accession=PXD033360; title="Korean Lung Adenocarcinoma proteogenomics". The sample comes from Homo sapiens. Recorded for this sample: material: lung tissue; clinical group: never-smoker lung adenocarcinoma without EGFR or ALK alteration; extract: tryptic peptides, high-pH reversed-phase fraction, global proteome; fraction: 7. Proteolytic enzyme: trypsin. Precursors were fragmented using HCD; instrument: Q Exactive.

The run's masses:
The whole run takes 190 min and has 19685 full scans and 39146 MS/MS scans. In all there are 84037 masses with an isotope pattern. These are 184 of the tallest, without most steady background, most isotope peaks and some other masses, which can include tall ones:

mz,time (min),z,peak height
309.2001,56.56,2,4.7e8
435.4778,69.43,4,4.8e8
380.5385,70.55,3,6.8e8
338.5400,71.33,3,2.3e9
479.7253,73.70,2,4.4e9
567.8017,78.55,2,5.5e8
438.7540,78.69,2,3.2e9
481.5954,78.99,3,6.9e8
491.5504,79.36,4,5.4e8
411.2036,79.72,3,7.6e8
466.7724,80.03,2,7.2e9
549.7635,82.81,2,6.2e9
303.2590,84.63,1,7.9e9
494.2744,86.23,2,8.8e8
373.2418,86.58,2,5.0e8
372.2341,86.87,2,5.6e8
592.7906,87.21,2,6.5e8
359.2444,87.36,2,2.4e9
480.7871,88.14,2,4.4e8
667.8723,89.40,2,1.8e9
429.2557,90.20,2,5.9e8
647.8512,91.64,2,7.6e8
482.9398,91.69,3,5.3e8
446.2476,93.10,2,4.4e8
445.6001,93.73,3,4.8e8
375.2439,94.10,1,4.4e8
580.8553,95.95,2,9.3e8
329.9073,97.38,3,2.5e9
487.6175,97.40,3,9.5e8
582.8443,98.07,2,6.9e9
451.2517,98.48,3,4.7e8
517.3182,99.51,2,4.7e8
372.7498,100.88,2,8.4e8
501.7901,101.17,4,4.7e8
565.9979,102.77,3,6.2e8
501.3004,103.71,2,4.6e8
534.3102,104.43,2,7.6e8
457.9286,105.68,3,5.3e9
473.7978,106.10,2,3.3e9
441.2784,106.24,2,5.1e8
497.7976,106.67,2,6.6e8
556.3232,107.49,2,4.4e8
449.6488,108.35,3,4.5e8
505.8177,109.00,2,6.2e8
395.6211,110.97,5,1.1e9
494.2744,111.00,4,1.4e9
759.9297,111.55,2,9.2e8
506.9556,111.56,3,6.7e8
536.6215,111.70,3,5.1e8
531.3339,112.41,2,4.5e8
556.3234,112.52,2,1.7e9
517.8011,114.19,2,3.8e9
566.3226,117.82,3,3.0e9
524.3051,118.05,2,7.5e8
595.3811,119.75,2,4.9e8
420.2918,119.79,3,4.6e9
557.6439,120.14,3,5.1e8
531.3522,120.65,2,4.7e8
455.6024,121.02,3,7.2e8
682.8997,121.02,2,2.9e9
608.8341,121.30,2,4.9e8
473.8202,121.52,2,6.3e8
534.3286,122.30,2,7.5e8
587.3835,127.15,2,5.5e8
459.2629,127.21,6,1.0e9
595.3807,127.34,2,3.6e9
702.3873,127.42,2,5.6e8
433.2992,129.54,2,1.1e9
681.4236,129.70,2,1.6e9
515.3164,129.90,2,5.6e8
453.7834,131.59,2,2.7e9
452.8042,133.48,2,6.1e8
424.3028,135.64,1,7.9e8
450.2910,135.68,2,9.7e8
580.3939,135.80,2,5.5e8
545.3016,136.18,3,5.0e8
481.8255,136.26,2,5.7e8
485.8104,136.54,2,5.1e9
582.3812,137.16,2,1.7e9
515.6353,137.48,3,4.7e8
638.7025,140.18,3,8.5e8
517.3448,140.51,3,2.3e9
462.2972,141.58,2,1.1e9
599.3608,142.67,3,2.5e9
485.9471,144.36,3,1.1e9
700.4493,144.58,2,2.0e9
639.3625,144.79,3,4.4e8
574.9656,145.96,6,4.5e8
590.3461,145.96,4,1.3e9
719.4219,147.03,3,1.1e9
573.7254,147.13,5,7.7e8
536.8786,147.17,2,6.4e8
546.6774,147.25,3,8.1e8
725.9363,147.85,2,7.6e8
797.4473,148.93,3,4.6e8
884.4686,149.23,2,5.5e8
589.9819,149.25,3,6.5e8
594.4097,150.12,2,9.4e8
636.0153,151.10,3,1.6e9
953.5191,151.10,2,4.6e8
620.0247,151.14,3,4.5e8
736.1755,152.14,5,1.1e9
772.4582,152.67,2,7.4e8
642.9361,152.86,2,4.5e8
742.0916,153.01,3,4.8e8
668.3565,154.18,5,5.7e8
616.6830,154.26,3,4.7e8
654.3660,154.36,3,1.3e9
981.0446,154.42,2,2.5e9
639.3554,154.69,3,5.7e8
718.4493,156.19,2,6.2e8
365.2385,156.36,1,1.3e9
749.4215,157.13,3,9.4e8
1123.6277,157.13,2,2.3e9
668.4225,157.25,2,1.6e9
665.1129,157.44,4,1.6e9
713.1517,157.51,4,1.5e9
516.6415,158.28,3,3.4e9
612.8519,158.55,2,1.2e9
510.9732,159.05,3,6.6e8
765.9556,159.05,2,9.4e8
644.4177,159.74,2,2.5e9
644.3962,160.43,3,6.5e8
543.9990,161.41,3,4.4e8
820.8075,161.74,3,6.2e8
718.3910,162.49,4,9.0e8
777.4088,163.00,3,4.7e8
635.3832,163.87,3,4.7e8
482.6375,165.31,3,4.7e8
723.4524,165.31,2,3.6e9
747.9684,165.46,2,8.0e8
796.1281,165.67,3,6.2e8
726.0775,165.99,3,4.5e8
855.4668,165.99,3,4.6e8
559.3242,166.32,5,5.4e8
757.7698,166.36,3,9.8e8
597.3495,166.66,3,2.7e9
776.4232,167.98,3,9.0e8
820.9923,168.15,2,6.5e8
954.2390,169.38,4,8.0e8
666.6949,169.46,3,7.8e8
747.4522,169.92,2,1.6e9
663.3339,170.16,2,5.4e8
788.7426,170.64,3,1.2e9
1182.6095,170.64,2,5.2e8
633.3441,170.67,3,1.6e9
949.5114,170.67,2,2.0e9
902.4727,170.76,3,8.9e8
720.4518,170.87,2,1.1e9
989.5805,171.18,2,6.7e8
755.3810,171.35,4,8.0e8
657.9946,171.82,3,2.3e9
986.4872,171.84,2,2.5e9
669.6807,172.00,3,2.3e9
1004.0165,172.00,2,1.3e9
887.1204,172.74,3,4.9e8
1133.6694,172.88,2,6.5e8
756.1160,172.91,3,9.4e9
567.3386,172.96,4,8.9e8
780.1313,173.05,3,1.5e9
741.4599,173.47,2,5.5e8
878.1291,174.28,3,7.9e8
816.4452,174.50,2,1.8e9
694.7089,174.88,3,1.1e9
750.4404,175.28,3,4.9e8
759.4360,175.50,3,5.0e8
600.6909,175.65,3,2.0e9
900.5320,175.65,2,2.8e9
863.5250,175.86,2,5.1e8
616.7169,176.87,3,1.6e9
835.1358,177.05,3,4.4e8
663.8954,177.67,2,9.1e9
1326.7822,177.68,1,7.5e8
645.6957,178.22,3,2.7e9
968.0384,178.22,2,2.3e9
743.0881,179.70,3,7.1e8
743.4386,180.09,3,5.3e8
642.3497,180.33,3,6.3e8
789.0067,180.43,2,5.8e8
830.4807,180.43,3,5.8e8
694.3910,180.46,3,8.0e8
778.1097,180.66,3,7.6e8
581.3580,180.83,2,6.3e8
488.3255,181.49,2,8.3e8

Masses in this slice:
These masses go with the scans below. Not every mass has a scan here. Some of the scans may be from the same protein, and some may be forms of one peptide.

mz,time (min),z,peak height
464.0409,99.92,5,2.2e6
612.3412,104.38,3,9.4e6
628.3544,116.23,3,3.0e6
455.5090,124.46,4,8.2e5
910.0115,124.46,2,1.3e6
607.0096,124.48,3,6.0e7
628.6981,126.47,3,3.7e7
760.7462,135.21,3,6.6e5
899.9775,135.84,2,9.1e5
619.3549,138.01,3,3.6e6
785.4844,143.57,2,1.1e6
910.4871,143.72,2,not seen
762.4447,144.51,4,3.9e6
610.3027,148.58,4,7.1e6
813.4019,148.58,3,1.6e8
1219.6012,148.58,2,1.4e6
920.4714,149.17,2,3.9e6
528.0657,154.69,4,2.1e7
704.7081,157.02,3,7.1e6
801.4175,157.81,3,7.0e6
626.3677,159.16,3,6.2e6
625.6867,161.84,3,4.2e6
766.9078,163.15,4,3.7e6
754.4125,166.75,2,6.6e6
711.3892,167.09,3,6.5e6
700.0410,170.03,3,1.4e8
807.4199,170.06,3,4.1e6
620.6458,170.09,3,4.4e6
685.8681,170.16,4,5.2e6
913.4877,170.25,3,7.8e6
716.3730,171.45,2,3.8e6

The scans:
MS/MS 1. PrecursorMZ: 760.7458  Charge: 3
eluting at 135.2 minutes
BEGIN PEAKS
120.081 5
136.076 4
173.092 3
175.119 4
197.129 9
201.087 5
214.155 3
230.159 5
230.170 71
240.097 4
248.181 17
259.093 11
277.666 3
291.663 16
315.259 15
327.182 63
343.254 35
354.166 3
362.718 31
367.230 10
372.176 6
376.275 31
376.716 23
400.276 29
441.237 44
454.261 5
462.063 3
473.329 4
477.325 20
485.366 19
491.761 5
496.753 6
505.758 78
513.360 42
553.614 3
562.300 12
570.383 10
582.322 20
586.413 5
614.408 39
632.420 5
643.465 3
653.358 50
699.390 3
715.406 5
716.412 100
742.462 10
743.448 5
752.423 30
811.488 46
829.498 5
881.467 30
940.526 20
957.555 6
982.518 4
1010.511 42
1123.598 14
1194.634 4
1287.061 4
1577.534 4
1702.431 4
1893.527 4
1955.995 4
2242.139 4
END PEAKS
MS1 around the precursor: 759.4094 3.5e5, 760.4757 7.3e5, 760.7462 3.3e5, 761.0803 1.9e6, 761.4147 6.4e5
Hits:
1) (+229.16)-HSQAVEELAEQLE(-18.01)QTK(+229.16) (high)
Protein: Myosin-9 (MYH9, P35579)
Fragment assignments:
mz,ion
173.092,internal AE-CO
201.087,internal AE
230.159,y2-H2O++
230.170,whole tag
240.097,internal E(-18.01)Q
259.093,internal EE
291.663,b3++
327.182,b4++
354.166,internal EEL-H2O
367.230,b1
372.176,internal EEL
376.275,y1
376.716,b5++
441.237,b6++
454.261,b2
477.325,y2
496.753,b7-H2O++
505.758,b7++
562.300,b8++
582.322,b3
653.358,b4
699.390,y4-NH3
716.412,y4
752.423,b5
811.488,y5-H2O
829.498,y5
881.467,b6
940.526,y6-NH3
957.555,y6
982.518,a7
1010.511,b7
1123.598,b8
1194.634,b9

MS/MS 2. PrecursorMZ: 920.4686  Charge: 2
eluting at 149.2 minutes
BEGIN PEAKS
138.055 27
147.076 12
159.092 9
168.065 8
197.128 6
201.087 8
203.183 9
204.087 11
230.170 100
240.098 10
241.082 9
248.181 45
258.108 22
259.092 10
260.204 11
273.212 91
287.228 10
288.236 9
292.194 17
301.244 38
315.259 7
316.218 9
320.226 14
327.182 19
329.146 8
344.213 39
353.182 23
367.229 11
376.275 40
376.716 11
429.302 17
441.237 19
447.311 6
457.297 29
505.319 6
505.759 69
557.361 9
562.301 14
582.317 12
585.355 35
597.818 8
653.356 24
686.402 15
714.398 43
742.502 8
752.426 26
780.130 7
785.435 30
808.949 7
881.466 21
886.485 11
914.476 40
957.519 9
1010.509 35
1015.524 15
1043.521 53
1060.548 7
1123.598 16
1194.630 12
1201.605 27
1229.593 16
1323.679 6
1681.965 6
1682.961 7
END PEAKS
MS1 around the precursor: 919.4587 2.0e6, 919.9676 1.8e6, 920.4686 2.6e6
Against scan 1, the neutral mass is about 440.29 Da lighter. Recurring here: scan 1's b4, b5, b6, b7, b7++, b8, b8++ and b9.
Hits:
1) (+229.16)-HSQAVEELAEQLEQ (very high)
Protein: Myosin-9 (MYH9, P35579)
Fragment assignments:
mz,ion
147.076,y1
230.170,whole tag
258.108,y2-H2O
259.092,y2-NH3
329.146,internal AEQ
367.229,b1
505.759,b7++
562.301,b8++
582.317,b3
597.818,b9++
653.356,b4
752.426,b5
881.466,b6
1010.509,b7
1123.598,b8
1194.630,b9
1323.679,b10

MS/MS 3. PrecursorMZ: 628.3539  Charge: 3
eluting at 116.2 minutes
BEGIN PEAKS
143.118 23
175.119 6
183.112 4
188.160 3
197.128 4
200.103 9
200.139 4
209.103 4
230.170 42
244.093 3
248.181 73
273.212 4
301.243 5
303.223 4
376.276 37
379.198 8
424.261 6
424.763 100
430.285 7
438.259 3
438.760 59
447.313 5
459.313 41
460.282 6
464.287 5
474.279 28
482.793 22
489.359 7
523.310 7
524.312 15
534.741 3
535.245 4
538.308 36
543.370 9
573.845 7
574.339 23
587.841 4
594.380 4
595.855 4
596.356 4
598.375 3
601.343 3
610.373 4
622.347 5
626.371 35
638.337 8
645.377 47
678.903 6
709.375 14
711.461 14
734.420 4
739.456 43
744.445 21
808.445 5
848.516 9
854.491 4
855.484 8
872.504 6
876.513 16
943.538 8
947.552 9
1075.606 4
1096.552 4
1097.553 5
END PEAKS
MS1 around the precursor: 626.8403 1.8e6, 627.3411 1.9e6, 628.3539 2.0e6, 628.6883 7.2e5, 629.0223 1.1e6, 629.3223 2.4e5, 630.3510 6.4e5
Hits:
1) (+229.16)-Q(-17.03)IATLHAQVADM(+15.99)K(+229.16) (moderate)
Protein: Myosin-9 (MYH9, P35579), if the peptide is right
Fragment assignments:
mz,ion
230.170,whole tag
376.276,y1
438.760,b6++
459.313,y2-CH4SO
474.279,b7++
523.310,y2
538.308,b8++
574.339,y3-CH4SO
587.841,b9++
598.375,a4
622.347,precursor-H2O+++
626.371,b4
638.337,y3
645.377,y4-CH4SO
709.375,y4
711.461,a5
739.456,b5
744.445,y5-CH4SO
808.445,y5
848.516,a6
872.504,y6-CH4SO
876.513,b6
943.538,y7-CH4SO
947.552,b7
1075.606,b8

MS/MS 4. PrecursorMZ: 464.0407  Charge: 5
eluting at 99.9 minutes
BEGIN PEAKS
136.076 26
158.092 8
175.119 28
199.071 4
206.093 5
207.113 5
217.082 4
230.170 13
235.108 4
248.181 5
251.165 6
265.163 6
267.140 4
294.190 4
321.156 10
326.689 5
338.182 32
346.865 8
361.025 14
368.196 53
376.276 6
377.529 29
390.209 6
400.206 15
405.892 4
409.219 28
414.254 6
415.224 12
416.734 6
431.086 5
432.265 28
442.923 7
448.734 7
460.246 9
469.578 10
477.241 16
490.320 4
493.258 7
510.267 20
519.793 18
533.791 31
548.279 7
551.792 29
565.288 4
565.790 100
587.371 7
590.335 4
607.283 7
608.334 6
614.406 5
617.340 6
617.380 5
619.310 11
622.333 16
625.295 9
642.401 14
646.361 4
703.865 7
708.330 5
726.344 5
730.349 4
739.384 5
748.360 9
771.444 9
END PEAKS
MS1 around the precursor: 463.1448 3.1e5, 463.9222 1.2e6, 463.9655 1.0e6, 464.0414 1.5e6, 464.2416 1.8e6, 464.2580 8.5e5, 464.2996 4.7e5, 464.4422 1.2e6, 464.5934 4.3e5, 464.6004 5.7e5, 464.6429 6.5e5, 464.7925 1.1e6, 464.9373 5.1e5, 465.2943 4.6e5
Hits:
1) (+229.16)-RHEM(+15.99)PPHIYAITDTAYR (very high)
Protein: Myosin-9 (MYH9, P35579)
Fragment assignments:
mz,ion
136.076,immonium Y
158.092,y1-NH3
175.119,y1
199.071,internal TD-H2O
207.113,internal YA-CO
217.082,internal TD
230.170,whole tag
235.108,internal YA
267.140,b4+++
321.156,y2-NH3
326.689,b3++
338.182,y2
377.529,b7+++
400.206,b4++
409.219,y3
415.224,b8+++
448.734,b5++
469.578,b9+++
493.258,b10+++
510.267,y4
565.790,b7++
607.283,y5-H2O
622.333,b8++
625.295,y5
703.865,b9++
708.330,y6-H2O
726.344,y6
739.384,b10++

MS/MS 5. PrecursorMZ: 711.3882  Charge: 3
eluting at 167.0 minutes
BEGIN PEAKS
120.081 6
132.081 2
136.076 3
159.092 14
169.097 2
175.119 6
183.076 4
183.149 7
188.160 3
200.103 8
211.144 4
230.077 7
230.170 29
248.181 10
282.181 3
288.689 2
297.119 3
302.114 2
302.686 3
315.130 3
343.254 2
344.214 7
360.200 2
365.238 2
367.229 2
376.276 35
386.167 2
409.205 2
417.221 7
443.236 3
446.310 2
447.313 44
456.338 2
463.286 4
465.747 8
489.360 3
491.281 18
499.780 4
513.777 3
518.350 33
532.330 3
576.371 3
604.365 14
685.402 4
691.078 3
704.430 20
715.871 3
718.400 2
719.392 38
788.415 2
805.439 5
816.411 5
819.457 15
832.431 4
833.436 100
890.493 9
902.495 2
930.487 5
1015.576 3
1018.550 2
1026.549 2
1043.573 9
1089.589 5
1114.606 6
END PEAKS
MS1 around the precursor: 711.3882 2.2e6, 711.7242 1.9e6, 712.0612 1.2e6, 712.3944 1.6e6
Hits:
1) (+229.16)-NFIN(+0.98)NPLAQADWAAK(+229.16) (very high)
Protein: Myosin-9 (MYH9, P35579)
Fragment assignments:
mz,ion
120.081,immonium F
159.092,immonium W
183.149,internal PL-CO
200.103,internal AQ
211.144,internal PL
230.077,internal N(+0.98)N
230.170,whole tag
282.181,internal PLA
302.114,internal DW
315.130,internal QAD
344.214,b1
376.276,y1
386.167,internal AQAD
447.313,y2
463.286,a2
491.281,b2
518.350,y3
576.371,a3
604.365,b3
704.430,y4
719.392,b4
805.439,a5
816.411,b5-NH3
819.457,y5
833.436,b5
890.493,y6
902.495,a6
930.487,b6
1015.576,a7
1018.550,y7
1026.549,b7-NH3
1043.573,b7
1089.589,y8
1114.606,b8

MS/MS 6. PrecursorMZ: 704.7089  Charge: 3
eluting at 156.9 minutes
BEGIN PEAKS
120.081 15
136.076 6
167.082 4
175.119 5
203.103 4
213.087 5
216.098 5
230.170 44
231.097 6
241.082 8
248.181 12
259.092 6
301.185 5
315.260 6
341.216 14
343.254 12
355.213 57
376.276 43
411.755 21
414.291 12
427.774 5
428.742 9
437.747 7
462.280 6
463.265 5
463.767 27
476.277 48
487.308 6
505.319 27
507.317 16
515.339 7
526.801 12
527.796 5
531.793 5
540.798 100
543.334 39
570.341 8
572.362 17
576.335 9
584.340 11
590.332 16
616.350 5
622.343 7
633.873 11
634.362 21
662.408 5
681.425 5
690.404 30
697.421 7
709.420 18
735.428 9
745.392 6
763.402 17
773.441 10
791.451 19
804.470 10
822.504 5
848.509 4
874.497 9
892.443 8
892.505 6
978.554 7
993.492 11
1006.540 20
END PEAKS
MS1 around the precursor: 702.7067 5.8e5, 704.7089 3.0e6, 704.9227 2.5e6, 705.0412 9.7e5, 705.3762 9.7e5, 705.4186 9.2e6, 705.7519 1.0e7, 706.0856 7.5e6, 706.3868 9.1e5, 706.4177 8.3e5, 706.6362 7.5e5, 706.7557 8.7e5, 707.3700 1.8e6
Hits:
1) (+229.16)-IAEFTTNLTEEEEK(+229.16) (very high)
Protein: Myosin-9 (MYH9, P35579)
Fragment assignments:
mz,ion
120.081,immonium F
230.170,whole tag
315.260,a1
343.254,b1
376.276,y1
414.291,b2
487.308,y2-H2O
505.319,y2
515.339,a3
543.334,b3
616.350,y3-H2O
634.362,y3
662.408,a4
690.404,b4
745.392,y4-H2O
763.402,y4
773.441,b5-H2O
791.451,b5
892.443,y5
892.505,b6
993.492,y6
1006.540,b7

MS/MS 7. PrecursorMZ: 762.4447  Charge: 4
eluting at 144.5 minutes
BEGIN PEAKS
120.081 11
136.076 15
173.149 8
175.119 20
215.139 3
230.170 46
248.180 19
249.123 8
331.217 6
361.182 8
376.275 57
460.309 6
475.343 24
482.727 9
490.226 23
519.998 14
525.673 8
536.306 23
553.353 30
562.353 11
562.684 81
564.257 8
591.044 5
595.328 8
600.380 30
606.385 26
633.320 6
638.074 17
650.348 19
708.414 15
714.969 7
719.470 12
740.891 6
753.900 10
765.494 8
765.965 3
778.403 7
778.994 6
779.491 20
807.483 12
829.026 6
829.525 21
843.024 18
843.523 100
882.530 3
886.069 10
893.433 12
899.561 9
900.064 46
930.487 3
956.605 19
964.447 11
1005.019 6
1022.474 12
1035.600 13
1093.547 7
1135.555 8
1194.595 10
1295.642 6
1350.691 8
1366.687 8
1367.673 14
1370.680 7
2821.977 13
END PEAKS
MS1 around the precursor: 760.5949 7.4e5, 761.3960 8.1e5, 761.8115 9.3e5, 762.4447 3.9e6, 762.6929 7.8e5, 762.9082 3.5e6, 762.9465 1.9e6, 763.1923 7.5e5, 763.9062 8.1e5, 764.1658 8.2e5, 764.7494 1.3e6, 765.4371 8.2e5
Hits:
1) (+229.16)-LK(+229.16)K(+229.16)LEEEQIILEDQNC(+57.02)K(+229.16) (very high)
Protein: Myosin-9 (MYH9, P35579)
Fragment assignments:
mz,ion
230.170,whole tag
376.275,y1
519.998,b7+++
536.306,y2
562.684,b8+++
600.380,b9+++
633.320,y3-NH3
638.074,b10+++
650.348,y3
714.969,b6++
778.403,y4
779.491,b7++
843.523,b8++
893.433,y5
900.064,b9++
956.605,b10++
1022.474,y6
1135.555,y7
Likely also present: (+229.16)-TTYLVLDEADR, 2+, precursor 762.91. Ions: y1 175.119, y3 361.182, y4 490.226, b3 595.328, b4 708.414, b5 807.483, y8 930.487, y9 1093.547, y10 1194.595, b10 1350.691

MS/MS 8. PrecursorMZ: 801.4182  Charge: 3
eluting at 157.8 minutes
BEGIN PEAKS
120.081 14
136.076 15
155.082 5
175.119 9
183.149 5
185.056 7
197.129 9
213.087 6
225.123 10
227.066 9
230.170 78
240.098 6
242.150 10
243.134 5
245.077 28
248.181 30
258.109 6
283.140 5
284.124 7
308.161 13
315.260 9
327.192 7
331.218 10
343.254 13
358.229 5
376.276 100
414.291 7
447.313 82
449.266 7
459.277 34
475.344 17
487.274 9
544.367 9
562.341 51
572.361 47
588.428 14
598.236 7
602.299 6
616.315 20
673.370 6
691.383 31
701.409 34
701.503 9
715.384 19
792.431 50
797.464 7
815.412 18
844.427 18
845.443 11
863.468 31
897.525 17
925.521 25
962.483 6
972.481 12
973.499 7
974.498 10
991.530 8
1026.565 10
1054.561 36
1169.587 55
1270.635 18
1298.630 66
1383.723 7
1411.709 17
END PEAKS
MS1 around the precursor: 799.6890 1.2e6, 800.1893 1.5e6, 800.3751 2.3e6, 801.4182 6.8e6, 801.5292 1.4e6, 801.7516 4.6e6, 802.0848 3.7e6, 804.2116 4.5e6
Hits:
1) (+229.16)-TQLEE(-18.01)LEDELQATEDAK(+229.16) (high)
Protein: Myosin-9 (MYH9, P35579) (or a close relative)
Fragment assignments:
mz,ion
197.129,internal E(-18.01)L-CO
225.123,internal E(-18.01)L
227.066,internal ED-H2O
230.170,whole tag
242.150,internal QL
243.134,internal LE
245.077,internal ED
331.218,b1
376.276,y1
447.313,y2
459.277,b2
544.367,a3
562.341,y3
572.361,b3
673.370,y4-H2O
691.383,y4
701.409,b4
792.431,y5
863.468,y6
897.525,a6
925.521,b6
972.481,y15++
974.498,y7-NH3
991.530,y7
1026.565,a7
1054.561,b7
1169.587,b8
1270.635,a9
1298.630,b9
1383.723,a10
1411.709,b10

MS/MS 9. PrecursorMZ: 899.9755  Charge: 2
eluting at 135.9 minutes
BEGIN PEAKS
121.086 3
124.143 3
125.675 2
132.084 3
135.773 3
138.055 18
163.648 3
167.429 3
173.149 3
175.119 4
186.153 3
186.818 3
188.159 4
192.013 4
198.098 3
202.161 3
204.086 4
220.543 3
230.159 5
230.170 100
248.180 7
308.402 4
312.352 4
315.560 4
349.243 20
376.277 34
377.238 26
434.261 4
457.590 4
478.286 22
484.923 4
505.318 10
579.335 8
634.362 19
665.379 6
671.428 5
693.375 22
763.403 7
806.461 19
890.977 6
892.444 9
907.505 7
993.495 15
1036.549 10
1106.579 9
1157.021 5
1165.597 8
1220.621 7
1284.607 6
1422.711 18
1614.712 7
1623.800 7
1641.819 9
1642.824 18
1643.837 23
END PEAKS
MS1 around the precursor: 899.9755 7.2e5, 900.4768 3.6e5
Against scan 6, the neutral mass is about 313.17 Da lighter. Shared peaks include scan 6's y1, y2, y3, y4, y5 and y6. Shifted by that mass: that scan's b4 to 377.238 (b1 here), b5 to 478.286 (b2 here), b6 to 579.335 (b3 here), b7 to 693.375 (b4 here).
Hits:
1) (+229.16)-FTTNLTEEEEK(+229.16) (very high)
Protein: Myosin-9 (MYH9, P35579)
Fragment assignments:
mz,ion
230.170,whole tag
349.243,a1
376.277,y1
377.238,b1
478.286,b2
505.318,y2
579.335,b3
634.362,y3
665.379,a4
693.375,b4
763.403,y4
806.461,b5
890.977,precursor-H2O++
892.444,y5
907.505,b6
993.495,y6
1036.549,b7
1106.579,y7
1165.597,b8
1220.621,y8
1422.711,y10

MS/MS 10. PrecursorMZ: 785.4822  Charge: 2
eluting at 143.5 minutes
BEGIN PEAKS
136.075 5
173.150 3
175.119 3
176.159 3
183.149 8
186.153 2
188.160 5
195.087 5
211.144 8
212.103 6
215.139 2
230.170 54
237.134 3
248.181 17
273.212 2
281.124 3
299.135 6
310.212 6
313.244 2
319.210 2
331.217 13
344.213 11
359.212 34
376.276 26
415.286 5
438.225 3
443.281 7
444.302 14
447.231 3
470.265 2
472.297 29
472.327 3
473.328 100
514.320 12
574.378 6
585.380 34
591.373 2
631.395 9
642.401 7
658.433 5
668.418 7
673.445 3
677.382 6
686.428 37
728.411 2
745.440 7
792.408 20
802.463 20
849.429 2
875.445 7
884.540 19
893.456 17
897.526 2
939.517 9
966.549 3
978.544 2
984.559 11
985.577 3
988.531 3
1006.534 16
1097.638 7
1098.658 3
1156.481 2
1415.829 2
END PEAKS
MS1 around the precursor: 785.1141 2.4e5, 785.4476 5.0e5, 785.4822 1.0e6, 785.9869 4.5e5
Hits:
1) (+229.16)-EILTPNSIPK(+229.16) (very high)
Protein: Myosin-9 (MYH9, P35579)
Fragment assignments:
mz,ion
183.149,internal IP-CO
211.144,internal IP
212.103,internal PN
215.139,internal LT
230.170,whole tag
281.124,internal PNS-H2O
299.135,internal PNS
331.217,a1
359.212,b1
376.276,y1
444.302,a2
472.297,b2
473.328,y2
585.380,b3
658.433,a4
668.418,b4-H2O
673.445,y4
686.428,b4
884.540,y6
897.526,b6
966.549,b7-H2O
984.559,b7
1097.638,b8

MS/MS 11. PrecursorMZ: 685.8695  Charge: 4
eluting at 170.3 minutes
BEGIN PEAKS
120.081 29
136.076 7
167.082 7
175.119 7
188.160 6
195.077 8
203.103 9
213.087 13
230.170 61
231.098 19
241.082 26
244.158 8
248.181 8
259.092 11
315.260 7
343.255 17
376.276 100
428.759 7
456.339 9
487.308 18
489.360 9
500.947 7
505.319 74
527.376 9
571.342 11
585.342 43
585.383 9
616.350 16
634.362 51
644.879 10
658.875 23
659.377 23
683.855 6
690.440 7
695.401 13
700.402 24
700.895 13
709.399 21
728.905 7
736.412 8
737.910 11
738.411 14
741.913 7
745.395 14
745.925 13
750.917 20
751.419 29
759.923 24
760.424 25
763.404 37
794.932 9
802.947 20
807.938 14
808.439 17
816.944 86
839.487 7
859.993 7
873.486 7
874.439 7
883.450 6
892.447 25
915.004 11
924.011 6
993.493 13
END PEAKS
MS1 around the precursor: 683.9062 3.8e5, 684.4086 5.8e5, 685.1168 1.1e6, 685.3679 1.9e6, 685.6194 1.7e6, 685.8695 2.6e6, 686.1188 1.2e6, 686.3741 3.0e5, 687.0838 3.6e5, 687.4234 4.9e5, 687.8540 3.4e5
Hits:
1) (+229.16)-LLEDRIAEFTTNLTEEEEK(+229.16) picked at isotope +2 (very high)
Protein: Myosin-9 (MYH9, P35579)
Fragment assignments:
mz,ion
120.081,immonium F
203.103,internal TT
213.087,internal TE-H2O
230.170,whole tag
231.098,internal TE
241.082,internal EE-H2O
244.158,y2-H2O++
259.092,internal EE
315.260,a1
343.255,b1
376.276,y1
428.759,b5++
456.339,b2
487.308,y2-H2O
505.319,y2
585.342,b8++
585.383,b3
616.350,y3-H2O
634.362,y3
658.875,b9++
659.377,b9++ isotope
700.402,b4
709.399,b10++
745.395,y4-H2O
750.917,b11-H2O++
751.419,b11-H2O++ isotope
759.923,b11++
760.424,b11++ isotope
763.404,y4
807.938,b12-H2O++
808.439,b12-H2O++ isotope
816.944,b12++
839.487,b5-NH3
873.486,b13++
874.439,y5-H2O
892.447,y5
915.004,b14-H2O++
924.011,b14++
993.493,y6

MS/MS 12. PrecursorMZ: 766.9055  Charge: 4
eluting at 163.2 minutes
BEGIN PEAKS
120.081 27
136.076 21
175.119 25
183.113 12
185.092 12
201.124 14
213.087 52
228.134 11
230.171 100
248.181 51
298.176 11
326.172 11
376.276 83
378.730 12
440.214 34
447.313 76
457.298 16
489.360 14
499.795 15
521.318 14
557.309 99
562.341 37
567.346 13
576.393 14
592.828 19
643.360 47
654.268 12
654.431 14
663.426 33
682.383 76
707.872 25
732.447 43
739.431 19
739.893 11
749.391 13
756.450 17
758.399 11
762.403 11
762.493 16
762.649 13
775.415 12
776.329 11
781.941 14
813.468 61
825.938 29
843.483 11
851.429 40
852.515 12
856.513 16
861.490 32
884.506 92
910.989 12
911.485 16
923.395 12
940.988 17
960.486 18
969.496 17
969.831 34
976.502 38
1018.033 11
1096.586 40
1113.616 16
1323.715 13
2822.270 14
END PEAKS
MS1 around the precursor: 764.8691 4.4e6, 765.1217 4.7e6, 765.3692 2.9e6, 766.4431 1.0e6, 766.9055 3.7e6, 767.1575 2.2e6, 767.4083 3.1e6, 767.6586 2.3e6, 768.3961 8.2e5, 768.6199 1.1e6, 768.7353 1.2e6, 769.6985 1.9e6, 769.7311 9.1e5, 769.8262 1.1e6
Hits:
1) (+229.16)-LQRELEDATETADAMNREVSSLK(+229.16) (very high)
Protein: Myosin-9 (MYH9, P35579)
Fragment assignments:
mz,ion
183.113,internal SL-H2O
201.124,internal SL
230.171,whole tag
376.276,y1
378.730,b4++
489.360,y2
499.795,b6++
557.309,b7++
576.393,y3
592.828,b8++
663.426,y4
682.383,y10++
707.872,b10++
739.431,b4-NH3
739.893,y11++
749.391,b11-H2O++
756.450,b4
758.399,b11++
762.403,precursor-H2O++++
762.493,y5
762.649,precursor-NH3++++
775.415,y12++
825.938,y13++
851.429,b13++
852.515,b5-NH3
940.988,y15++
976.502,y16++
1096.586,b7-NH3
1113.616,b7

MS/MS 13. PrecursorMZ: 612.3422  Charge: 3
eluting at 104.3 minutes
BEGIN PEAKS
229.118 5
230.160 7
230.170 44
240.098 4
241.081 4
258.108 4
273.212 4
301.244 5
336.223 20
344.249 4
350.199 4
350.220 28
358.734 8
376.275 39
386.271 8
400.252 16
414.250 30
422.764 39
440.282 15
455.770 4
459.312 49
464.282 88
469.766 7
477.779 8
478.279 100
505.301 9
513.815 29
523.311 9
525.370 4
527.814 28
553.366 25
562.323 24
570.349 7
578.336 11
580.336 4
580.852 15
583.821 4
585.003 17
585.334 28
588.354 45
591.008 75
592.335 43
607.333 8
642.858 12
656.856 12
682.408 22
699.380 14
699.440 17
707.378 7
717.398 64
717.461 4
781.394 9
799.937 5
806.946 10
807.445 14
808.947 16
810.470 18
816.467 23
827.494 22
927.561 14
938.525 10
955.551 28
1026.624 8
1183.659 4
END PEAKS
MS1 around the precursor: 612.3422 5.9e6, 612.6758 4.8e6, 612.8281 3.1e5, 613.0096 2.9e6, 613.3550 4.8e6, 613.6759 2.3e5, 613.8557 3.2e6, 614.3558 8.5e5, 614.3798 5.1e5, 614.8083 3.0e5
Hits:
1) (+229.16)-RALEQQVEEM(+15.99)K(+229.16) (very high)
Protein: Myosin-9 (MYH9, P35579)
Fragment assignments:
mz,ion
230.170,whole tag
350.220,b4++
376.275,y1
386.271,b1
414.250,b5++
440.282,b2-NH3
459.312,y2-CH4SO
469.766,b6-NH3++
478.279,b6++
505.301,y2-H2O
523.311,y2
527.814,b7++
553.366,b3-NH3
583.821,b8-NH3++
588.354,y3-CH4SO
591.008,precursor-CH4SO+++
592.335,b8++
656.856,b9++
682.408,b4-NH3
699.440,b4
717.398,y4-CH4SO
781.394,y4
810.470,b5-NH3
816.467,y5-CH4SO
827.494,b5
927.561,a6
938.525,b6-NH3
955.551,b6
1183.659,b8

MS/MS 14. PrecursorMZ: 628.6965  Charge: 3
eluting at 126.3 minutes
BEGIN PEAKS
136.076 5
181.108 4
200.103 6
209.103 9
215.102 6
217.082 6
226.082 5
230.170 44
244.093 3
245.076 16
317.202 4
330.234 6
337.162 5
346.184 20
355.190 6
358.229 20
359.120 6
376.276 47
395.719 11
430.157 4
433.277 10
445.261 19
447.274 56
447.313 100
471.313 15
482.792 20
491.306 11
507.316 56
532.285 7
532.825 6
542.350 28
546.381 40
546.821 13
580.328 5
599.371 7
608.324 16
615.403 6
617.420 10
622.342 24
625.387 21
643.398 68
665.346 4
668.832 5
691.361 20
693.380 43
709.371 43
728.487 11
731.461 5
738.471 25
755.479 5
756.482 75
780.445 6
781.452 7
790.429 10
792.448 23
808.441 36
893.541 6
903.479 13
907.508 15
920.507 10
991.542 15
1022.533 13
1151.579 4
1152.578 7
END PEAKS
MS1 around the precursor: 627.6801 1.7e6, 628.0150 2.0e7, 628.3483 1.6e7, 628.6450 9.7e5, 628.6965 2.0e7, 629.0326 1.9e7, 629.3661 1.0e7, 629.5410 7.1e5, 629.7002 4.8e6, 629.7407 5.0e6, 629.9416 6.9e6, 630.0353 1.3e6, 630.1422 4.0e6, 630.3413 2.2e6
Hits:
1) (+229.16)-QIATLHAQVADMK(+229.16) (very high)
Protein: Myosin-9 (MYH9, P35579)
Fragment assignments:
mz,ion
181.108,internal HA-CO
200.103,internal AQ
209.103,internal HA
230.170,whole tag
330.234,a1
337.162,internal HAQ
358.229,b1
376.276,y1
447.274,b6++
471.313,b2
482.792,b7++
507.316,y2
542.350,b3
546.821,b8++
615.403,a4
622.342,y3
625.387,b4-H2O
643.398,b4
693.380,y4
728.487,a5
738.471,b5-H2O
756.482,b5
792.448,y5
893.541,b6
903.479,y6-NH3
920.507,y6
991.542,y7

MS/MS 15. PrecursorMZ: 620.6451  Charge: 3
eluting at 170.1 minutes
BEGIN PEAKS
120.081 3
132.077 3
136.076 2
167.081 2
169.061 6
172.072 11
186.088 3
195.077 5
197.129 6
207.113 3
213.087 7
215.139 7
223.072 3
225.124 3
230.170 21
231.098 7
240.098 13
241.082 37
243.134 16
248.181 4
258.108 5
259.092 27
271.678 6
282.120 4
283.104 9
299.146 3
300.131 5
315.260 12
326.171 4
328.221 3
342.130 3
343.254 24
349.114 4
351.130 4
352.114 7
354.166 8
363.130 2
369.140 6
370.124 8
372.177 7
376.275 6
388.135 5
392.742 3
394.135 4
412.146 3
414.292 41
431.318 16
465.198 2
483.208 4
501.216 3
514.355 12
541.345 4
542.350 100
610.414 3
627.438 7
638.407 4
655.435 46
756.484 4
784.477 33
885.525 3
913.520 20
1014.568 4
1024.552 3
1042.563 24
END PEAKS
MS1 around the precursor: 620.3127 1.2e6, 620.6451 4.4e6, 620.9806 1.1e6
Hits:
1) (+229.16)-IAQLEEELEEEQGN (high)
Protein: Myosin-9 (MYH9, P35579) (or a close relative)
Fragment assignments:
mz,ion
172.072,y2-H2O
186.088,internal QG
215.139,internal LE-CO
225.124,internal LE-H2O
230.170,whole tag
231.098,internal EE-CO
240.098,internal EQ-H2O
241.082,internal EE-H2O
243.134,internal LE
258.108,internal EQ
259.092,internal EE
300.131,y3-H2O
315.260,a1
343.254,b1
354.166,internal LEE-H2O
370.124,internal EEE-H2O
372.177,internal LEE
388.135,internal EEE
414.292,b2
501.216,internal LEEE
514.355,a3
542.350,b3
627.438,a4
638.407,b4-NH3
655.435,b4
756.484,a5
784.477,b5
885.525,a6
913.520,b6
1014.568,a7
1024.552,b7-H2O
1042.563,b7

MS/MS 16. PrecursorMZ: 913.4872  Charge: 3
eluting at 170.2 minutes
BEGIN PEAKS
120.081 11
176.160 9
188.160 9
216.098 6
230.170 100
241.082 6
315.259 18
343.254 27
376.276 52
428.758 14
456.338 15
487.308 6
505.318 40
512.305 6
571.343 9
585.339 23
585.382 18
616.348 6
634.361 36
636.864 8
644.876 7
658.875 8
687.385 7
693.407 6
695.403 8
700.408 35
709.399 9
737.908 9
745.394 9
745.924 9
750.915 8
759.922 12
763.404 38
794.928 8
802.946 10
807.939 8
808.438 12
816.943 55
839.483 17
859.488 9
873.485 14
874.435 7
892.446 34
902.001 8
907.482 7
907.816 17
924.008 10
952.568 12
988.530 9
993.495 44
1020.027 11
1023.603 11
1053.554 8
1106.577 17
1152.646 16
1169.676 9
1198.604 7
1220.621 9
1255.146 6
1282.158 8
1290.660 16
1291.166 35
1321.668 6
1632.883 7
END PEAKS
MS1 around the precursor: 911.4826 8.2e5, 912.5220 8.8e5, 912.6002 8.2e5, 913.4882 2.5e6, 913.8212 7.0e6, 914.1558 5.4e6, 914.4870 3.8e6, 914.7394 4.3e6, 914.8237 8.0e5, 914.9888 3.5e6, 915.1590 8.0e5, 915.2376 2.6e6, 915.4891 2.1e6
Compared with scan 6, this peptide measures about 626.33 Da heavier. Recurring here: that scan's b1, y1, y2, y3, y4, y5 and y6. Moved by the same mass: that scan's b3 to 1169.676 (b8 here), b7 to 1632.883 (b12 here).
Hits:
1) (+229.16)-LLEDRIAEFTTNLTEEEEK(+229.16) (very high)
Protein: Myosin-9 (MYH9, P35579)
Fragment assignments:
mz,ion
120.081,immonium F
216.098,internal TN
230.170,whole tag
315.259,a1
343.254,b1
376.276,y1
428.758,b5++
456.338,b2
487.308,y2-H2O
505.318,y2
512.305,b7-NH3++
585.339,b8++
585.382,b3
616.348,y3-H2O
634.361,y3
658.875,b9++
700.408,b4
709.399,b10++
745.394,y4-H2O
750.915,b11-H2O++
759.922,b11++
763.404,y4
807.939,b12-H2O++
808.438,b12-H2O++ isotope
816.943,b12++
839.483,b5-NH3
873.485,b13++
874.435,y5-H2O
892.446,y5
907.482,precursor-H2O+++
907.816,precursor-NH3+++
924.008,b14++
952.568,b6-NH3
988.530,b15++
993.495,y6
1020.027,y15++
1023.603,b7-NH3
1106.577,y7
1152.646,b8-NH3
1169.676,b8
1198.604,y18++
1220.621,y8
1321.668,y9
1632.883,b12

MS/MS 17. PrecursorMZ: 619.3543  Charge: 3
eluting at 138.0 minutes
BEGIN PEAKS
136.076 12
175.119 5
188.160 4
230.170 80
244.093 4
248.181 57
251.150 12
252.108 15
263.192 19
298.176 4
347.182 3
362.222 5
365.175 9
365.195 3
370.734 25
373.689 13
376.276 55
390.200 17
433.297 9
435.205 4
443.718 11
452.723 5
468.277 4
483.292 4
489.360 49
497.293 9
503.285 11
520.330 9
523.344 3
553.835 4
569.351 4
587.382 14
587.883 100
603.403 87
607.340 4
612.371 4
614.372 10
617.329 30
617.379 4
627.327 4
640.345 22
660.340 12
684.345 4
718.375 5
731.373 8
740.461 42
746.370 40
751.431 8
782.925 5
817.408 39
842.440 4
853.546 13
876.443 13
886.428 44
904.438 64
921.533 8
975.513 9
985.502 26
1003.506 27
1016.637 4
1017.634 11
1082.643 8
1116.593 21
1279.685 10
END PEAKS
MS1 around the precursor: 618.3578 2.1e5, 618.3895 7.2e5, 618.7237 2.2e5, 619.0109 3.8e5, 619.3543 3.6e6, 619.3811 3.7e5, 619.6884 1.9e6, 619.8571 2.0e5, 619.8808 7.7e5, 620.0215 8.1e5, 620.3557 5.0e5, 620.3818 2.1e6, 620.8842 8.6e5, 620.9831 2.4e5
Hits:
1) (+229.16)-C(+57.02)LNEASVLHNLK(+229.16) (very high)
Protein: Myosin-9 (MYH9, P35579) (or a close relative)
Fragment assignments:
mz,ion
230.170,whole tag
244.093,internal NE
251.150,internal LH
252.108,internal HN
362.222,y4-NH3++
365.195,internal LHN
370.734,y4++
376.276,y1
390.200,b1
489.360,y2
503.285,b2
520.330,y7++
603.403,y3
617.329,b3
627.327,b9++
684.345,b10++
718.375,a4
740.461,y4
746.370,b4
817.408,b5
853.546,y5
876.443,a6
886.428,b6-H2O
904.438,b6
975.513,a7
985.502,b7-H2O
1003.506,b7
1116.593,b8

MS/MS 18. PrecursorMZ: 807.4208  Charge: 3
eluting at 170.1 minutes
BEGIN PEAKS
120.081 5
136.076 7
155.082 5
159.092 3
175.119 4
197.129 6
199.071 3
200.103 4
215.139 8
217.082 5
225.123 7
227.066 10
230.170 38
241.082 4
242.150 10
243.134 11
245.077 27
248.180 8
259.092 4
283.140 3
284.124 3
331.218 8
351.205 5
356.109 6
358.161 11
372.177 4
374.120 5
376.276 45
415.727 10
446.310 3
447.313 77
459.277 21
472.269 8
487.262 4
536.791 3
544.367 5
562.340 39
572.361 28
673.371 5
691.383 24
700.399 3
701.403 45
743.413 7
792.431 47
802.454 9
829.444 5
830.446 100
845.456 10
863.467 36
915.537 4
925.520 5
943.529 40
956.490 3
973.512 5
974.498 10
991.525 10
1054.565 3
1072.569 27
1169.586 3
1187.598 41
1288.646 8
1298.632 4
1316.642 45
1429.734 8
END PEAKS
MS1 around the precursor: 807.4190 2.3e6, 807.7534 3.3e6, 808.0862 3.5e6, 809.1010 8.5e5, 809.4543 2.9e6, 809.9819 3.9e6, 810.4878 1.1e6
Against scan 8, this peptide measures about 18.01 Da heavier. The peaks in common include scan 8's b4, y1, y2, y3, y4, y5, y6 and y7. Shifted by that mass: that scan's b6 to 943.529, b7 to 1072.569, b8 to 1187.598, b9 to 1316.642, b10 to 1429.734.
Hits:
1) (+229.16)-TQLEELEDELQATEDAK(+229.16) (very high)
Protein: Myosin-9 (MYH9, P35579) (or a close relative)
Fragment assignments:
mz,ion
200.103,internal QA
215.139,internal LE-CO
217.082,internal ED-CO
225.123,internal LE-H2O
227.066,internal ED-H2O
230.170,whole tag
241.082,internal EE-H2O
242.150,internal QL
243.134,internal LE
245.077,internal ED
259.092,internal EE
331.218,b1
356.109,internal EDE-H2O
358.161,internal LED
372.177,internal LEE
374.120,internal EDE
376.276,y1
447.313,y2
459.277,b2
487.262,y7-H2O++
544.367,a3
562.340,y3
572.361,b3
673.371,y4-H2O
691.383,y4
701.403,b4
792.431,y5
802.454,a5
830.446,b5
845.456,y6-H2O
863.467,y6
915.537,a6
925.520,b6-H2O
943.529,b6
973.512,y7-H2O
974.498,y7-NH3
991.525,y7
1054.565,b7-H2O
1072.569,b7
1169.586,b8-H2O
1187.598,b8
1288.646,a9
1298.632,b9-H2O
1316.642,b9
1429.734,b10

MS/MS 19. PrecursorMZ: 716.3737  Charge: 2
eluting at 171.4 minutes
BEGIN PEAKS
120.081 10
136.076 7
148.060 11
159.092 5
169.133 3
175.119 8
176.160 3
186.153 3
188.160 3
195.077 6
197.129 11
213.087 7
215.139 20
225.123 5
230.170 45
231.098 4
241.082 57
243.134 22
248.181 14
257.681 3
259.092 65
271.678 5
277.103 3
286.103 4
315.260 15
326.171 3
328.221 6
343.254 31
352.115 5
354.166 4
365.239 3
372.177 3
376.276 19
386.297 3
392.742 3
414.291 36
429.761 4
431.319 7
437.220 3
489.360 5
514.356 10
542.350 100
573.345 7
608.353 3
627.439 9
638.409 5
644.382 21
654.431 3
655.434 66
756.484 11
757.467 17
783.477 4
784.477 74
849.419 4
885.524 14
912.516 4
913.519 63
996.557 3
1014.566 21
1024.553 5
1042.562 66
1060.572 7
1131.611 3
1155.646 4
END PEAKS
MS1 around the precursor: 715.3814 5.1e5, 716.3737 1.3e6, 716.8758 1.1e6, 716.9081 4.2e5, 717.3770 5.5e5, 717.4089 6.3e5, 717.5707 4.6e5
Relative to scan 15, this peptide measures about 428.18 Da lighter. The peaks in common include scan 15's b1, b2, b3, b4, b5, b6 and b7.
Hits:
1) (+229.16)-IAQLEEELEE (very high)
Protein: Myosin-9 (MYH9, P35579) (or a close relative)
Fragment assignments:
mz,ion
148.060,y1
215.139,internal LE-CO
225.123,internal LE-H2O
230.170,whole tag
243.134,internal LE
259.092,y2-H2O
277.103,y2
315.260,a1
343.254,b1
372.177,y3-H2O
386.297,a2
414.291,b2
514.356,a3
542.350,b3
627.439,a4
638.409,b4-NH3
655.434,b4
756.484,a5
784.477,b5
885.524,a6
913.519,b6
1014.566,a7
1024.553,b7-H2O
1042.562,b7
1155.646,b8

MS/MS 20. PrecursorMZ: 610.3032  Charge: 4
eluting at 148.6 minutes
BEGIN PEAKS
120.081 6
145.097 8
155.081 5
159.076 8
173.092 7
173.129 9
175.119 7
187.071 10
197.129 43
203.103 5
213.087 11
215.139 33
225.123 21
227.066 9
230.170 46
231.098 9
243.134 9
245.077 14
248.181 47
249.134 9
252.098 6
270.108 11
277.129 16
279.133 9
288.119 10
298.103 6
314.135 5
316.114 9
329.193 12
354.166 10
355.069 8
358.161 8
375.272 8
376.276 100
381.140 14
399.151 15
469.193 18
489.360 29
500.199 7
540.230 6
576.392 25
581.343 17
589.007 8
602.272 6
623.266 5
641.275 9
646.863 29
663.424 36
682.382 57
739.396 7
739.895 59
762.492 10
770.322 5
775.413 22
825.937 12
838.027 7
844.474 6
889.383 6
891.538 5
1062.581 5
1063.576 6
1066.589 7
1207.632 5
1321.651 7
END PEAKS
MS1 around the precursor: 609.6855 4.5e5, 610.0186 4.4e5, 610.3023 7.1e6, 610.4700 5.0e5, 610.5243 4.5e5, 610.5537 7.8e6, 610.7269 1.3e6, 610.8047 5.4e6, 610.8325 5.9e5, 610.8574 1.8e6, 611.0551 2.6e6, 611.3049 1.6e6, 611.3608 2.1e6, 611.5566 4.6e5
Against scan 12, this peptide measures about 626.41 Da lighter. Recurring here: that scan's y2, y3, y4, y5, y10++, y11++, y12++ and y13++.
Hits:
1) ELEDATETADAMNREVSSLK(+229.16) (very high)
Protein: Myosin-9 (MYH9, P35579)
Fragment assignments:
mz,ion
145.097,internal AT-CO
155.081,internal AT-H2O
159.076,internal DA-CO
173.092,internal AT
187.071,internal DA
203.103,internal TE-CO
213.087,internal TE-H2O
215.139,a2
225.123,b2-H2O
227.066,internal ED-H2O
230.170,whole tag
231.098,internal TE
243.134,b2
245.077,internal ED
270.108,internal DAT-H2O
288.119,internal DAT
298.103,internal EDA-H2O
316.114,internal EDA
354.166,b3-H2O
358.161,internal LED
376.276,y1
469.193,b4-H2O
489.360,y2
540.230,b5-H2O
576.392,y3
581.343,y8++
641.275,b6-H2O
646.863,y9++
663.424,y4
682.382,y10++
739.895,y11++
762.492,y5
770.322,b7-H2O
775.413,y12++
825.937,y13++
889.383,b8
891.538,y6

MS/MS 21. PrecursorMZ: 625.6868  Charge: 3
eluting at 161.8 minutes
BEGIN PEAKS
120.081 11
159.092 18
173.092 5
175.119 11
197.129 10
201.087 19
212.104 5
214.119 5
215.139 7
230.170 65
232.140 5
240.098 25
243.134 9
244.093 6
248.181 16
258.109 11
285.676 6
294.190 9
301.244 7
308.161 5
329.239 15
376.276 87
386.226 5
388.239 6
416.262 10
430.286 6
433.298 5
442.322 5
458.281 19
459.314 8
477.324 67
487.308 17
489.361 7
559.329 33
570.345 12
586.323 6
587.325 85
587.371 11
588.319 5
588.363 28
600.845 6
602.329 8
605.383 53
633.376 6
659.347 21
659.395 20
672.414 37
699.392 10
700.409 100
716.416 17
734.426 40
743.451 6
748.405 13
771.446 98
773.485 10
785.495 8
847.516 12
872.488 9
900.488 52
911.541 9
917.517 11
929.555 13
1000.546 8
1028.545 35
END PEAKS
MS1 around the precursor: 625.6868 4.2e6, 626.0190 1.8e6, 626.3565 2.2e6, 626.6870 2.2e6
Hits:
1) (+229.16)-VEELAEQLEQTK(+229.16) (very high)
Protein: Myosin-9 (MYH9, P35579)
Fragment assignments:
mz,ion
173.092,internal AE-CO
201.087,internal AE
215.139,internal EL-CO
230.170,whole tag
240.098,internal EQ-H2O
243.134,internal EL
258.109,internal EQ
294.190,y3-H2O++
301.244,a1
329.239,b1
376.276,y1
430.286,a2
458.281,b2
459.314,y2-H2O
477.324,y2
559.329,a3
587.325,b3
587.371,y3-H2O
605.383,y3
672.414,a4
700.409,b4
716.416,y4-H2O
734.426,y4
743.451,a5
771.446,b5
847.516,y5
872.488,a6
900.488,b6
1000.546,a7
1028.545,b7

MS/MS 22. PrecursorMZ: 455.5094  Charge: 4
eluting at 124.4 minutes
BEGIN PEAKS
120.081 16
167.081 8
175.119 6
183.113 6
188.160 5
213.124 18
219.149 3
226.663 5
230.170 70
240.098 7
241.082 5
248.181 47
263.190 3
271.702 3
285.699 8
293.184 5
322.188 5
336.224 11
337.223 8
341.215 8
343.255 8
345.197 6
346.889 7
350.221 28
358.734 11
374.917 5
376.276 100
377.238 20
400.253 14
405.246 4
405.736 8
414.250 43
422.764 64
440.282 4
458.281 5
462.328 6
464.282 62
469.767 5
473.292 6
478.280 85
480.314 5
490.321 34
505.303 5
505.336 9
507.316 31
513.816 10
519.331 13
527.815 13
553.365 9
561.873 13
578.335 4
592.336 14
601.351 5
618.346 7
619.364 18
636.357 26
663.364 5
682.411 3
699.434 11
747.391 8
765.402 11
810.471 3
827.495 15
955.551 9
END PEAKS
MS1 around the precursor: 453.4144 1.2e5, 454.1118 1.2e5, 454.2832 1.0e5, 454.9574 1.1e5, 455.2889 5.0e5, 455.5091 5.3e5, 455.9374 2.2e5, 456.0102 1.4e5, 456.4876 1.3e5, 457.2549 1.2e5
Against scan 13, this peptide measures about 16.00 Da lighter. Recurring here: scan 13's b4++, b5, b5++, b6, b6++, b7++, b8++ and y1. Moved by the same mass: scan 13's y2 to 507.316, y4 to 765.402.
Hits:
1) (+229.16)-RALEQQVEEMK(+229.16) (very high)
Protein: Myosin-9 (MYH9, P35579)
Fragment assignments:
mz,ion
230.170,whole tag
285.699,b3++
341.215,b4-H2O++
350.221,b4++
376.276,y1
405.246,b5-H2O++
405.736,b5-NH3++
414.250,b5++
440.282,b2-NH3
469.767,b6-NH3++
478.280,b6++
507.316,y2
527.815,b7++
553.365,b3-NH3
592.336,b8++
618.346,y3-H2O
636.357,y3
682.411,b4-NH3
699.434,b4
747.391,y4-H2O
765.402,y4
810.471,b5-NH3
827.495,b5
955.551,b6

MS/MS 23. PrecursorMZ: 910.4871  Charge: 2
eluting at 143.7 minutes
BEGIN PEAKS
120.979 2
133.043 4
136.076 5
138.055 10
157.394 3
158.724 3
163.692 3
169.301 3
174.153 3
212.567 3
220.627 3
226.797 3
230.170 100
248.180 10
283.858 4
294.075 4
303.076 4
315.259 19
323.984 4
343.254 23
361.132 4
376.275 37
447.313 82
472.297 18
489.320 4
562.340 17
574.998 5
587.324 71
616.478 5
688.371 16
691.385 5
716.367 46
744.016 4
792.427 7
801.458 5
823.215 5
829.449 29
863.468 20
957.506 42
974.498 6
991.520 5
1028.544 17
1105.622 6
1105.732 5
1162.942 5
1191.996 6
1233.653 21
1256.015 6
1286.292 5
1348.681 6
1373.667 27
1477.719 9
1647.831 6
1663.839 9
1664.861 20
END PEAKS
Against scan 18, this peptide measures about 600.28 Da lighter. Recurring here: scan 18's y1, y2, y3, y4, y5, y6 and y7. Shifted by that mass: scan 18's b6 to 343.254 (b1 here), b7 to 472.297 (b2 here), b8 to 587.324 (b3 here), b9 to 716.367 (b4 here), b10 to 829.449 (b5 here).
Hits:
1) (+229.16)-LEDELQATEDAK(+229.16) (very high)
Protein: Myosin-9 (MYH9, P35579) (or a close relative)
Fragment assignments:
mz,ion
230.170,whole tag
315.259,a1
343.254,b1
376.275,y1
447.313,y2
472.297,b2
562.340,y3
587.324,b3
688.371,a4
691.385,y4
716.367,b4
792.427,y5
801.458,a5
829.449,b5
863.468,y6
957.506,b6
974.498,y7-NH3
991.520,y7
1028.544,b7
1233.653,y9
1348.681,y10
1373.667,b10
1477.719,y11

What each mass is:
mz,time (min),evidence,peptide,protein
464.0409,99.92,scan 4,(+229.16)-RHEM(+15.99)PPHIYAITDTAYR,MYH9
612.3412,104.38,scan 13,(+229.16)-RALEQQVEEM(+15.99)K(+229.16),MYH9
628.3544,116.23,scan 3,(+229.16)-Q(-17.03)IATLHAQVADM(+15.99)K(+229.16) (uncertain),"MYH9, if the peptide is right"
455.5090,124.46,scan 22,(+229.16)-RALEQQVEEMK(+229.16),MYH9
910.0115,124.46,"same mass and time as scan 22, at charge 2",(+229.16)-RALEQQVEEMK(+229.16),MYH9
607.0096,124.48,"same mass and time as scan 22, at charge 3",(+229.16)-RALEQQVEEMK(+229.16),MYH9
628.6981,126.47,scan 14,(+229.16)-QIATLHAQVADMK(+229.16),MYH9
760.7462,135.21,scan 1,(+229.16)-HSQAVEELAEQLE(-18.01)QTK(+229.16),MYH9
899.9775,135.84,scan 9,(+229.16)-FTTNLTEEEEK(+229.16),MYH9
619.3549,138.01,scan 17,(+229.16)-C(+57.02)LNEASVLHNLK(+229.16),MYH9 (or a close relative)
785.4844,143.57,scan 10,(+229.16)-EILTPNSIPK(+229.16),MYH9
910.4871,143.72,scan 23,(+229.16)-LEDELQATEDAK(+229.16),MYH9 (or a close relative)
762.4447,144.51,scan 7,(+229.16)-LK(+229.16)K(+229.16)LEEEQIILEDQNC(+57.02)K(+229.16),MYH9
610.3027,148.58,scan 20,ELEDATETADAMNREVSSLK(+229.16),MYH9
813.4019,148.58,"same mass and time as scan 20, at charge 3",ELEDATETADAMNREVSSLK(+229.16),MYH9
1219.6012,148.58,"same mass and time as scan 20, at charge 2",ELEDATETADAMNREVSSLK(+229.16),MYH9
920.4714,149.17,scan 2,(+229.16)-HSQAVEELAEQLEQ,MYH9
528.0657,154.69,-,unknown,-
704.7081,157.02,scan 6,(+229.16)-IAEFTTNLTEEEEK(+229.16),MYH9
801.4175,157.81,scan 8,(+229.16)-TQLEE(-18.01)LEDELQATEDAK(+229.16),MYH9 (or a close relative)
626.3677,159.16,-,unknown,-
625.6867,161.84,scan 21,(+229.16)-VEELAEQLEQTK(+229.16),MYH9
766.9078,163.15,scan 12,(+229.16)-LQRELEDATETADAMNREVSSLK(+229.16),MYH9
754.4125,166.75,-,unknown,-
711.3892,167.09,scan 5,(+229.16)-NFIN(+0.98)NPLAQADWAAK(+229.16),MYH9
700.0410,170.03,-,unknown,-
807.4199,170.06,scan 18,(+229.16)-TQLEELEDELQATEDAK(+229.16),MYH9 (or a close relative)
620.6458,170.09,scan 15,(+229.16)-IAQLEEELEEEQGN,MYH9 (or a close relative)
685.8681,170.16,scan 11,(+229.16)-LLEDRIAEFTTNLTEEEEK(+229.16) picked at isotope +2,MYH9
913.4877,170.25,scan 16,(+229.16)-LLEDRIAEFTTNLTEEEEK(+229.16),MYH9
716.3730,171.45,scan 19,(+229.16)-IAQLEEELEE,MYH9 (or a close relative)

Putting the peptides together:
- Scans 1, 2, 4, 5, 6, 7, 8, 9, 10, 11, 12, 13, 14, 15, 16, 17, 18, 19, 20, 21, 22 and 23: 19 peptides of Myosin-9 (MYH9, P35579). These scans cover residues 15-29, 91-102, 143-159, 722-731, 973-989, 996-1014, 1194-1209, 1358-1370, 1528-1555, 1731-1744 and 1896-1918 of its 1960 residues. 5 of the peptides could also come from a close relative. Scan 3 may belong here too.